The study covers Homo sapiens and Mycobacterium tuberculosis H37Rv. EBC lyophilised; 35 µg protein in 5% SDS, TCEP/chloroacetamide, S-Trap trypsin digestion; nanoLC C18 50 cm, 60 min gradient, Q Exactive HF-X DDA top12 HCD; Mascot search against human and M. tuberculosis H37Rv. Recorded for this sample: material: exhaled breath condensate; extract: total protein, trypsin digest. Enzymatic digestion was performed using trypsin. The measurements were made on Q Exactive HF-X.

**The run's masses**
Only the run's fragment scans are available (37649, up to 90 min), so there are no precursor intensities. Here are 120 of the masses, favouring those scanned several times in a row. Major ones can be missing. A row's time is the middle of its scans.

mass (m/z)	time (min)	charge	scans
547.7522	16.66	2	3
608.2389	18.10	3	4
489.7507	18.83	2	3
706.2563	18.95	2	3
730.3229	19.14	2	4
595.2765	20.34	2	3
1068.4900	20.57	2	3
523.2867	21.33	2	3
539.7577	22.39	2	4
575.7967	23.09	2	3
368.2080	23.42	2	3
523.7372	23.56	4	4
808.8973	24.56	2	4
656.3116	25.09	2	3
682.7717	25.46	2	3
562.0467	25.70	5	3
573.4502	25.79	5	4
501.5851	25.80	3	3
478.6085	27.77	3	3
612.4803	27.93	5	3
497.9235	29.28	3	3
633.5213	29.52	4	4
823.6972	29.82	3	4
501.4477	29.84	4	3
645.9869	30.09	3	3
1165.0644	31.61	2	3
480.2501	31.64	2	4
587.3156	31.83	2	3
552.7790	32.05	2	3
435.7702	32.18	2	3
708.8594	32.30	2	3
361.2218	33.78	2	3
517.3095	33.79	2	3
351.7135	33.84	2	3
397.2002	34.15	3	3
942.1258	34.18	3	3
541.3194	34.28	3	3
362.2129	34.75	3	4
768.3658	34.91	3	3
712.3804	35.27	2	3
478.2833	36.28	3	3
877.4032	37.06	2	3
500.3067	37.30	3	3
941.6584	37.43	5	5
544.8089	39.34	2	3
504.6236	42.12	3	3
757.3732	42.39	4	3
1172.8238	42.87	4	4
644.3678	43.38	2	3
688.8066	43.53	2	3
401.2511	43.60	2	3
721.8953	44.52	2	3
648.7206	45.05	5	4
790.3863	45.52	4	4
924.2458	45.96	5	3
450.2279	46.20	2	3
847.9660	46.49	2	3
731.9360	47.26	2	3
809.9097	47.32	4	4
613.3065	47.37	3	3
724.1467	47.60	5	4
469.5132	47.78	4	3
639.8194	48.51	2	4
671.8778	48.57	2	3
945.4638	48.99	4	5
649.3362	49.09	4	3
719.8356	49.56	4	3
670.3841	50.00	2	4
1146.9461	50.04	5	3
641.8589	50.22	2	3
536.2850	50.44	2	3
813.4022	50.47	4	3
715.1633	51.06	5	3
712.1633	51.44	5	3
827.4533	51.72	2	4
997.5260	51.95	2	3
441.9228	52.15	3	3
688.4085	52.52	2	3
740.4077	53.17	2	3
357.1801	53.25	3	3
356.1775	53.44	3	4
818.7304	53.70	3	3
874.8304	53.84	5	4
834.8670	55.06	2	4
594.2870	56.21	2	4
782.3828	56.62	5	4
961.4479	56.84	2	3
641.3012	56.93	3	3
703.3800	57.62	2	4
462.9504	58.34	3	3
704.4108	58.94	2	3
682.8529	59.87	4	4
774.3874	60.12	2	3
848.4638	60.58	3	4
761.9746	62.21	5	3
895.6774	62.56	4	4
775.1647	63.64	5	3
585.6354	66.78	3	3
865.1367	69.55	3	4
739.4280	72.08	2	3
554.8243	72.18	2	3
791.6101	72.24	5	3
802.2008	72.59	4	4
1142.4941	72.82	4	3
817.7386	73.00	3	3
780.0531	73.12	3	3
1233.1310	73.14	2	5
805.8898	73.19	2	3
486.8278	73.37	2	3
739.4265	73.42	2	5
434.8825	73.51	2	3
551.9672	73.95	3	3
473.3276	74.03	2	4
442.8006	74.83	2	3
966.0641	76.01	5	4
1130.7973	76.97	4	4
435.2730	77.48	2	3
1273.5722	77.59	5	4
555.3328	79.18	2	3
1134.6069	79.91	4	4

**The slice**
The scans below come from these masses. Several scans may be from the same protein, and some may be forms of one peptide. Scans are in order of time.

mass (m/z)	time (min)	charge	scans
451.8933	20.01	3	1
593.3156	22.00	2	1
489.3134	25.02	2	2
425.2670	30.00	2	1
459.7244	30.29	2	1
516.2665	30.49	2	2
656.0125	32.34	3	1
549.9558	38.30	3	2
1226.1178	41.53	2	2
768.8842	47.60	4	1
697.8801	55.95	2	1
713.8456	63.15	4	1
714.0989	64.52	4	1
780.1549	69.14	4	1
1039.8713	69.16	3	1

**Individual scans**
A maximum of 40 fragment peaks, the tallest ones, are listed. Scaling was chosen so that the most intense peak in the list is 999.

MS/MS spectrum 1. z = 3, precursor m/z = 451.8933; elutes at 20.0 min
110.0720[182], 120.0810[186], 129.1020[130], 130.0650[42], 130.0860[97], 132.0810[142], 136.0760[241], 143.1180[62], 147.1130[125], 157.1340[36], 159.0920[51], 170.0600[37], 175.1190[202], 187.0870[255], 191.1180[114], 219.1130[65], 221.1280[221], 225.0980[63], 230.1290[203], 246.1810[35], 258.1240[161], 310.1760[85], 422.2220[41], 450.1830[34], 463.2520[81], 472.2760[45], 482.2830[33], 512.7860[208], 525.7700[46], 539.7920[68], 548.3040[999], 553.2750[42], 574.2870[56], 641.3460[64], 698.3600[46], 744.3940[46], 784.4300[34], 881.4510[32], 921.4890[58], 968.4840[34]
Annotation:
y1 147.1130
y2 310.1760
y4 574.2870
y6 744.3940
y7 881.4510
y8 968.4840
y9^2 553.2750
y1-H2O 129.1020
y1-NH3 130.0860
a2 221.1280
imm. H 110.0720
imm. F 120.0810
imm. Y 136.0760
Best candidate: TFHSHGITYYK
P(correct): 0.99
Source protein: Ceruloplasmin (CP, P00450)

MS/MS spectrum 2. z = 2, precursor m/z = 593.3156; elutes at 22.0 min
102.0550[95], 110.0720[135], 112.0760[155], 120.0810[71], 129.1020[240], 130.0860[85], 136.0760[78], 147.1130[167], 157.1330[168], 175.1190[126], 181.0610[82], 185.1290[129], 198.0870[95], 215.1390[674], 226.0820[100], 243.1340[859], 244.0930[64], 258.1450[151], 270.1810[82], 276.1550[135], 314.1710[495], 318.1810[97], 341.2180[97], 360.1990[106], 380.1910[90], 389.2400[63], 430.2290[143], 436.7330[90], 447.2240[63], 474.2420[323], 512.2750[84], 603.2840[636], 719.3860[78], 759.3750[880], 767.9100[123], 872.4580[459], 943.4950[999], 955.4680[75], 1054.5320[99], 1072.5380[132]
Annotation:
y1 175.1190
y4 360.1990
y5 474.2420
y6 603.2840
y7 759.3750
y7^2 380.1910
y8 872.4580
y8^2 436.7330
y9 943.4950
y10 1072.5380
b2 243.1340
b3 314.1710
y10-H2O 1054.5320
a2 215.1390
AL-CO internal 157.1330
AL internal 185.1290
EN-H2O internal 226.0820
EN internal 244.0930
LK[Formyl] internal 270.1810
ALK[Formyl] internal 341.2180
imm. E 102.0550
Best candidate: LEALK[Formyl]ENGGAR
P(correct): 0.90
Source protein: Apolipoprotein A-I (APOA1, P02647)

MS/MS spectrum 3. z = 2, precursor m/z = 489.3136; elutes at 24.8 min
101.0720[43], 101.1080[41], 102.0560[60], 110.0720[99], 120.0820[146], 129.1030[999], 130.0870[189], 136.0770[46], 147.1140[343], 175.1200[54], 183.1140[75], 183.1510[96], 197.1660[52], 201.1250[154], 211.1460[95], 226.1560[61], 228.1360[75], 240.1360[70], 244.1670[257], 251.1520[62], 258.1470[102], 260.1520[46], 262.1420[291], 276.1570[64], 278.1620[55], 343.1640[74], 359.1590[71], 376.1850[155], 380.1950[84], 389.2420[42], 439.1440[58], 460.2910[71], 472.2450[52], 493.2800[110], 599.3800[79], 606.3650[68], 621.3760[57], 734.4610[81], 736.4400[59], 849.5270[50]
Annotation:
y1 147.1140
y2 244.1670
y6 736.4400
y7 849.5270
b5 621.3760
b6 734.4610
y1-H2O 129.1030
y1-NH3 130.0870
y2-H2O 226.1560
a1 101.1080
ELH internal 380.1950
LELH internal 493.2800
imm. E 102.0560
imm. H 110.0720
Best candidate: KLELHLPK
P(correct): 0.99
Source protein: Kallistatin (SERPINA4, P29622)

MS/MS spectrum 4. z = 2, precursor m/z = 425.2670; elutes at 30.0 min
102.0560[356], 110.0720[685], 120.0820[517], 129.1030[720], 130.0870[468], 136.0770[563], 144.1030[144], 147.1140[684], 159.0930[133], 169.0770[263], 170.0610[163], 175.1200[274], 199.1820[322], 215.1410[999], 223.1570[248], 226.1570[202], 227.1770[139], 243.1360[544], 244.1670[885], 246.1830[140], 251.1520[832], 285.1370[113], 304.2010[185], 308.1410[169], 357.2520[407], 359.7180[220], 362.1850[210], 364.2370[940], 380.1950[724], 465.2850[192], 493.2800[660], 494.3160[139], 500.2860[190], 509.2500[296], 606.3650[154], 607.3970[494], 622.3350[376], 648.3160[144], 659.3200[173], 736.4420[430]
Compared with scan 3, the neutral mass is about 128.09 Da lighter. Shared peaks include scan 3's y1, y2 and y6. Moved by the same mass: that scan's b5 to 493.2800 (b4 here), b6 to 606.3650 (b5 here).
Annotation:
y1 147.1140
y2 244.1670
y3 357.2520
y4 494.3160
y5 607.3970
y5^2 304.2010
y6 736.4420
b2 243.1360
b4 493.2800
b5 606.3650
y1-H2O 129.1030
y1-NH3 130.0870
y2-H2O 226.1570
y6-H2O^2 359.7180
a2 215.1410
a4 465.2850
LH-CO internal 223.1570
LH internal 251.1520
ELH-H2O internal 362.1850
LHL internal 364.2370
ELH internal 380.1950
imm. E 102.0560
imm. H 110.0720
Best candidate: LELHLPK
P(correct): 0.99
Source protein: Kallistatin (SERPINA4, P29622)

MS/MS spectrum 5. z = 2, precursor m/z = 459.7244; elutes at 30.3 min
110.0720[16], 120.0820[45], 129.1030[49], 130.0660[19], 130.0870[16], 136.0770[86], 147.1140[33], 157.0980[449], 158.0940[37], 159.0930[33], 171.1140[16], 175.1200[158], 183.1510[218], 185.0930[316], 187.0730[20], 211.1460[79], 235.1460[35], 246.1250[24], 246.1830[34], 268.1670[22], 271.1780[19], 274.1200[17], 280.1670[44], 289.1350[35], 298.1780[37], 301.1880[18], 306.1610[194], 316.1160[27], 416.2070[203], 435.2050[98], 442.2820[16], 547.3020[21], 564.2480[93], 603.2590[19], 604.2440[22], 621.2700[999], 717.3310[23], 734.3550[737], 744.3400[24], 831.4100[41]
Annotation:
y1 175.1200
y2 306.1610
y3 435.2050
y4 564.2480
y5 621.2700
y6 734.3550
y7 831.4100
y7^2 416.2070
b2 185.0930
b3 298.1780
y1-NH3 158.0940
y2-NH3 289.1350
y5-H2O 603.2590
y5-NH3 604.2440
y6-NH3 717.3310
b3-H2O 280.1670
a2 157.0980
LG internal 171.1140
PL-CO internal 183.1510
GE internal 187.0730
PL internal 211.1460
PLG internal 268.1670
GEE internal 316.1160
Best candidate: SPLGEEMR
P(correct): 0.99
Source protein: Apolipoprotein A-I (APOA1, P02647)

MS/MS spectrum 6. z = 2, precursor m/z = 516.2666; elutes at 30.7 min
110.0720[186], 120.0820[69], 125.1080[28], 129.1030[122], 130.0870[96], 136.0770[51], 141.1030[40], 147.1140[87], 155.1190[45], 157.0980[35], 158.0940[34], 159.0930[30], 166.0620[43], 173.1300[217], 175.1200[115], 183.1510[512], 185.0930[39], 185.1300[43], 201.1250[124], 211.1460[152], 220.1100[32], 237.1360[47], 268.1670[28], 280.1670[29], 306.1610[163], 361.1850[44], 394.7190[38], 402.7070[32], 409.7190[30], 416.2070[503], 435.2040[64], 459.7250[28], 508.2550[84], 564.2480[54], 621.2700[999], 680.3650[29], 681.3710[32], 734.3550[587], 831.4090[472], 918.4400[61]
Relative to scan 5, the neutral mass is about 113.08 Da heavier. Recurring here: that scan's y1, y2, y3, y4, y5, y6, y7 and y7^2.
Annotation:
y1 175.1200
y2 306.1610
y3 435.2040
y4 564.2480
y5 621.2700
y6 734.3550
y7 831.4090
y7^2 416.2070
y8 918.4400
y8^2 459.7250
b2 201.1250
y1-NH3 158.0940
b3-H2O 280.1670
a2 173.1300
SP-CO internal 157.0980
PL-CO internal 183.1510
SP internal 185.0930
PL internal 211.1460
PLG internal 268.1670
Best candidate: LSPLGEEMR
P(correct): 0.99
Source protein: Apolipoprotein A-I (APOA1, P02647)

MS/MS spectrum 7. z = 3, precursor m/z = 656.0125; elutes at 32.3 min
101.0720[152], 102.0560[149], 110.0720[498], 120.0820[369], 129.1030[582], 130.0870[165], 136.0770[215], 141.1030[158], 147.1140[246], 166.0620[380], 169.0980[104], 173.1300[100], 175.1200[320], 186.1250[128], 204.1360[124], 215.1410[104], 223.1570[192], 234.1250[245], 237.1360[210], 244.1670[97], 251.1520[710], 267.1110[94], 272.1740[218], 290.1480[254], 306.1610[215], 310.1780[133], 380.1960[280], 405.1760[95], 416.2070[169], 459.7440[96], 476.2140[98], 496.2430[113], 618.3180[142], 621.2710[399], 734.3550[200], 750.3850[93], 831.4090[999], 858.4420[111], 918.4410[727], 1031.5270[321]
Compared with scan 6, this peptide measures about 934.50 Da heavier. Recurring here: that scan's y1, y2, y5, y6, y7, y7^2 and y8.
Annotation:
y1 175.1200
y2 306.1610
y5 621.2710
y6 734.3550
y7 831.4090
y7^2 416.2070
y8 918.4410
y9 1031.5270
y14^2 858.4420
y15^3 618.3180
b2 251.1520
b3 380.1960
b6 750.3850
b7-NH3^2 459.7440
a2 223.1570
HE internal 267.1110
imm. Q 101.0720
imm. E 102.0560
imm. H 110.0720
Best candidate: LHELQEK[Carbamidomethyl]LSPLGEEMR
P(correct): 0.90
Source protein: Apolipoprotein A-I (APOA1, P02647)

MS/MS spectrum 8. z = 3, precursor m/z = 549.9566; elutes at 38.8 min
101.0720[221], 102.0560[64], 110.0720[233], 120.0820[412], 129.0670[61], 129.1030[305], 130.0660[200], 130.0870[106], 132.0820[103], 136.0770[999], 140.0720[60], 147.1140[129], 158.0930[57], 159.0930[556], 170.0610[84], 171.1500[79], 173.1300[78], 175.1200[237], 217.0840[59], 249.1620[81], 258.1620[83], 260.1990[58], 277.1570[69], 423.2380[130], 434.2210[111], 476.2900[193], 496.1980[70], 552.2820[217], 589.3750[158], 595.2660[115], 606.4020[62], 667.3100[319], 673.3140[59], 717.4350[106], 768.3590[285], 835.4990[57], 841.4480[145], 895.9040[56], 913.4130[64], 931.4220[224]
Annotation:
y1 175.1200
y3 423.2380
y4 552.2820
y5 667.3100
y6 768.3590
y7 931.4220
b4 476.2900
b5 589.3750
b6 717.4350
y1-NH3 158.0930
y7-H2O 913.4130
TD internal 217.0840
LY-CO internal 249.1620
LY internal 277.1570
imm. Q 101.0720
imm. E 102.0560
imm. F 120.0820
imm. Y 136.0770
Best candidate: KALYLQYTDETFR
P(correct): 0.99
Source protein: Ceruloplasmin (CP, P00450)

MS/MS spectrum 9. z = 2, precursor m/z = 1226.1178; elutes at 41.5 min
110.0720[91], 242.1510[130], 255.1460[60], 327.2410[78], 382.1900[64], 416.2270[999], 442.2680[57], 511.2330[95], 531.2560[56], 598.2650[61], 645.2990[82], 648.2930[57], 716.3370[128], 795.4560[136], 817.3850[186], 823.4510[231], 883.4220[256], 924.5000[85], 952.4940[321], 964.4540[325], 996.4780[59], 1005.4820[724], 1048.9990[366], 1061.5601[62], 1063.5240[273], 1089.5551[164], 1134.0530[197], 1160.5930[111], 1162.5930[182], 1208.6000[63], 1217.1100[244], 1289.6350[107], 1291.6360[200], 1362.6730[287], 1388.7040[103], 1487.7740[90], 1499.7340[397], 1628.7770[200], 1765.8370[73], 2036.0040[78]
Annotation:
y4 416.2270
y5 531.2560
y6 645.2990
y7 716.3370
y8 817.3850
y9 964.4540
y10 1063.5240
y11 1162.5930
y12 1291.6360
y13 1362.6730
y14 1499.7340
y15 1628.7770
y16 1765.8370
y16^2 883.4220
y18^2 1005.4820
y19^2 1048.9990
y21^2 1134.0530
b3 242.1510
b5 442.2680
b8 823.4510
b9 952.4940
b10 1089.5551
b11 1160.5930
b12 1289.6350
b13 1388.7040
b14 1487.7740
b19 2036.0040
y2-NH3 255.1460
y18-H2O^2 996.4780
a8 795.4560
a9 924.5000
a10 1061.5601
precursor-H2O^2 1217.1100
PFH internal 382.1900
PFHE internal 511.2330
PFHEH internal 648.2930
imm. H 110.0720
Best candidate: ALGISPFHEHAEVVFTANDSGPR
P(correct): 0.99
Source protein: Transthyretin (TTR, P02766)

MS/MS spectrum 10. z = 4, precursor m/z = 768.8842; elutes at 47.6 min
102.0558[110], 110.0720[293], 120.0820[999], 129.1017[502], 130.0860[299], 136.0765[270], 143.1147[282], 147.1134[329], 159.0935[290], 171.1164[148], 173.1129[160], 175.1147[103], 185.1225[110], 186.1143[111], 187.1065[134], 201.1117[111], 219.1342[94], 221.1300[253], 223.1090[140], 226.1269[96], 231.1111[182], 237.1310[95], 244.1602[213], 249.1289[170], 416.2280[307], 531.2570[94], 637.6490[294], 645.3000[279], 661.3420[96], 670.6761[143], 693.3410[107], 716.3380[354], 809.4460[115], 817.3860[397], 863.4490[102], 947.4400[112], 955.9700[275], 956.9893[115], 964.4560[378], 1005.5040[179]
Annotation:
y4 416.2280
y5 531.2570
y6 645.3000
y7 716.3380
y8 817.3860
y9 964.4560
b5 693.3410
b7 863.4490
b16^2 955.9700
b16^3 637.6490
b17^2 1005.5040
b17^3 670.6761
a2 223.1090
imm. E 102.0558
imm. H 110.0720
imm. F 120.0820
imm. Y 136.0765
imm. W 159.0935
Best candidate: SYWK[Carbamidomethyl]ALGISPFHEHAEVVFTANDSGPR
P(correct): 0.30
Could also be: [Carbamidomethyl]-SYWKALGISPFHEHAEVVFTANDSGPR - 0.10; something unlisted - 0.60
These differ only in where the modification sits.
Source protein: Transthyretin (TTR, P02766), if the peptide is right

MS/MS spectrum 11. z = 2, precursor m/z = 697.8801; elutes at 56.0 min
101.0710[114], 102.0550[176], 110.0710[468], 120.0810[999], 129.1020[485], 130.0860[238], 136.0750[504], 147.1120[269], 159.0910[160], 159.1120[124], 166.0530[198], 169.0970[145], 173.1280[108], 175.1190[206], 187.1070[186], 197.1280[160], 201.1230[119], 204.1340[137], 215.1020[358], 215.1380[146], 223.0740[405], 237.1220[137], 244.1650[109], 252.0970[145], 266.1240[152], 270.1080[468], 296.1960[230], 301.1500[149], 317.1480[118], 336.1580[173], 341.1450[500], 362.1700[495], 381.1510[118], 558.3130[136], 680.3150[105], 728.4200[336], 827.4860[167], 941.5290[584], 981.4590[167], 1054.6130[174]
Annotation:
y1 175.1190
y4 558.3130
y6 728.4200
y7 827.4860
y8 941.5290
y9 1054.6130
b3 270.1080
b4 341.1450
b3-H2O 252.0970
PA internal 169.0970
imm. H 110.0710
imm. F 120.0810
Best candidate: [Formyl]-GSPAINVAVHVFR
P(correct): 0.55
Could also be: GS[Formyl]PAINVAVHVFR - 0.30; something unlisted - 0.15
These differ only in where the modification sits.
Source protein: Transthyretin (TTR, P02766)

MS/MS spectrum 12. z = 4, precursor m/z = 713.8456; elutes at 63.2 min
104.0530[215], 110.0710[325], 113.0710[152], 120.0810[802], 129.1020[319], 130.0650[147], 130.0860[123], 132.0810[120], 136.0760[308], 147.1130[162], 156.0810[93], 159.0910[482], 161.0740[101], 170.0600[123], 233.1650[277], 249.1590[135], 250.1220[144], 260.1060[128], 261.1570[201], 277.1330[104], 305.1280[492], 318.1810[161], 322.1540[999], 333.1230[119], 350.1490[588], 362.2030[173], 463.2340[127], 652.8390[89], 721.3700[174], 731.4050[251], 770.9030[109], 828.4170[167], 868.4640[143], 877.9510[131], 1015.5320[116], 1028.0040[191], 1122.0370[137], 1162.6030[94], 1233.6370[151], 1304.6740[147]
Annotation:
y1 147.1130
y2 261.1570
y3 362.2030
y7 731.4050
y8 868.4640
y9 1015.5320
y10 1162.6030
y11 1233.6370
y12 1304.6740
y12^2 652.8390
y13^2 721.3700
y14^2 770.9030
y15^2 828.4170
y16^2 877.9510
y19^2 1028.0040
y21^2 1122.0370
b2 350.1490
b3 463.2340
y1-H2O 129.1020
y1-NH3 130.0860
a2 322.1540
LFG internal 318.1810
imm. M 104.0530
imm. H 110.0710
imm. F 120.0810
imm. Y 136.0760
imm. W 159.0910
Best candidate: WYLFGMGNEVDVHAAFFHGQALTNK
P(correct): 0.99
Source protein: Ceruloplasmin (CP, P00450)

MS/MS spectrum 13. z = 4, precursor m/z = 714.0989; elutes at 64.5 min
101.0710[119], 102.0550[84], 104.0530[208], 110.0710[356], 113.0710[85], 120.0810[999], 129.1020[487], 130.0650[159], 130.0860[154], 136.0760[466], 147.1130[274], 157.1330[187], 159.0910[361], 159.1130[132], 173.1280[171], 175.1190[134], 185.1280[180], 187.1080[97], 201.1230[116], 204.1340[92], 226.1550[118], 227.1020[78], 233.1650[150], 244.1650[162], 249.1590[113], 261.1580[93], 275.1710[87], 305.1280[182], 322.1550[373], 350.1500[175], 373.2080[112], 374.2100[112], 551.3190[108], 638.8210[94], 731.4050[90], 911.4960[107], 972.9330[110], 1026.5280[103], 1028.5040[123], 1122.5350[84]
Compared with scan 12, the neutral mass is about 1.01 Da heavier. The peaks in common include scan 12's b2, y1, y2 and y7. Moved by the same mass, divided by the ion's charge: that scan's y19^2 to 1028.5040, y21^2 to 1122.5350.
Annotation:
y1 147.1130
y2 261.1580
y7 731.4050
y19^2 1028.5040
y21^2 1122.5350
b2 350.1500
y1-H2O 129.1020
y1-NH3 130.0860
a2 322.1550
AL-CO internal 157.1330
AL internal 185.1280
imm. Q 101.0710
imm. E 102.0550
imm. M 104.0530
imm. H 110.0710
imm. F 120.0810
imm. Y 136.0760
imm. W 159.0910
Best candidate: WYLFGMGN[Deamidated]EVDVHAAFFHGQALTNK
P(correct): 0.70
Could also be: something unlisted - 0.30
Source protein: Ceruloplasmin (CP, P00450), if the peptide is right

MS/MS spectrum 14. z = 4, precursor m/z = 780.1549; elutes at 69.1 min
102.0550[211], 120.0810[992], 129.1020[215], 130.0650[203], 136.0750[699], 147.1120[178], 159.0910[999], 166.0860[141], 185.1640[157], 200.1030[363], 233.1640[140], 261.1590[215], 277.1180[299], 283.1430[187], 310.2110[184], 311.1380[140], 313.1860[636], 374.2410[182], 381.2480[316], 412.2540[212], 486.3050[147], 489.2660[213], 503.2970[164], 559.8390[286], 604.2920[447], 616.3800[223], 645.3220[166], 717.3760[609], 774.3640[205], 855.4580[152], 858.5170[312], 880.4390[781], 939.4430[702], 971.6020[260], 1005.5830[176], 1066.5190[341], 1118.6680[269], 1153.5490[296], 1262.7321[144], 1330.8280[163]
Annotation:
y1 147.1120
y3 374.2410
y4 489.2660
y5 604.2920
y6 717.3760
y7 880.4390
y8 1066.5190
y9 1153.5490
b7 858.5170
b8 971.6020
b8^2 486.3050
b9 1118.6680
b9^2 559.8390
b10^2 616.3800
b11 1330.8280
y1-H2O 129.1020
LF-CO internal 233.1640
LF internal 261.1590
EF internal 277.1180
imm. E 102.0550
imm. F 120.0810
imm. Y 136.0750
imm. W 159.0910
Best candidate: RKLEFALLFLVFDENESWYLDDNIK
P(correct): 0.99
Source protein: Ceruloplasmin (CP, P00450)

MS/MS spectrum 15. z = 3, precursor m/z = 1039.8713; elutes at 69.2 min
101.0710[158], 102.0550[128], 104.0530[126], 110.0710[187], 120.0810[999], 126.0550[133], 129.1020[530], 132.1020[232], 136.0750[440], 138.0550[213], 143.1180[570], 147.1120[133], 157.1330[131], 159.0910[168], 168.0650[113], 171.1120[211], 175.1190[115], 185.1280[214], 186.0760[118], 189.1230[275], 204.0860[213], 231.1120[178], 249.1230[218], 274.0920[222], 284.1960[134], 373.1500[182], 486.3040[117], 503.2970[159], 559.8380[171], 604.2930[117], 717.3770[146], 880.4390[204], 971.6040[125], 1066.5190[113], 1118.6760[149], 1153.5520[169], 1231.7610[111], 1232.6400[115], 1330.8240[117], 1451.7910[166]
The same neutral mass as scan 14, in a different charge state and at about the same time. The peaks in common include scan 14's b9^2, b11, y1, y5, y6, y7, y8 and y9.
Annotation:
y1 147.1120
y5 604.2930
y6 717.3770
y7 880.4390
y8 1066.5190
y9 1153.5520
b8 971.6040
b8^2 486.3040
b9 1118.6760
b9^2 559.8380
b10 1231.7610
b11 1330.8240
y1-H2O 129.1020
imm. E 102.0550
imm. F 120.0810
imm. Y 136.0750
imm. W 159.0910
Best candidate: RKLEFALLFLVFDENESWYLDDNIK
P(correct): 0.90
Source protein: Ceruloplasmin (CP, P00450)

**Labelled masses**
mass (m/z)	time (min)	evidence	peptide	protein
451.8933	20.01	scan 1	TFHSHGITYYK	CP
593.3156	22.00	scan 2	LEALK[Formyl]ENGGAR	APOA1
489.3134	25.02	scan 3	KLELHLPK	SERPINA4
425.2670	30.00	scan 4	LELHLPK	SERPINA4
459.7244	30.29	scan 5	SPLGEEMR	APOA1
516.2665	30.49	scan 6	LSPLGEEMR	APOA1
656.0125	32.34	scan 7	LHELQEK[Carbamidomethyl]LSPLGEEMR	APOA1
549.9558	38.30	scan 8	KALYLQYTDETFR	CP
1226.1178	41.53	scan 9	ALGISPFHEHAEVVFTANDSGPR	TTR
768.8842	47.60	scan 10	SYWK[Carbamidomethyl]ALGISPFHEHAEVVFTANDSGPR (only a guess)	TTR, if the peptide is right
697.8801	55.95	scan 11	[Formyl]-GSPAINVAVHVFR (site uncertain)	TTR
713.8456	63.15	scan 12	WYLFGMGNEVDVHAAFFHGQALTNK	CP
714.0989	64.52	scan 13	WYLFGMGN[Deamidated]EVDVHAAFFHGQALTNK (uncertain)	CP, if the peptide is right
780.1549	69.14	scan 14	RKLEFALLFLVFDENESWYLDDNIK	CP
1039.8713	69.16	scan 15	RKLEFALLFLVFDENESWYLDDNIK	CP

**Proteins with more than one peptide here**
- Scans 1, 8, 12, 14 and 15: 4 peptides of Ceruloplasmin (CP, P00450). These scans cover residues 69-81, 118-128, 283-307 and 912-936 of its 1065 residues. Scan 13 may belong here too.
- Scans 2, 5, 6 and 7: 4 peptides of Apolipoprotein A-I (APOA1, P02647). These scans cover residues 158-173 and 202-212 of its 267 residues.
- Scans 3 and 4: 2 peptides of Kallistatin (SERPINA4, P29622). These scans cover residues 313-320 of its 427 residues.
- Scans 9 and 11: 2 peptides of Transthyretin (TTR, P02766). These scans cover residues 42-54 and 101-123 of its 147 residues. Scan 10 may belong here too.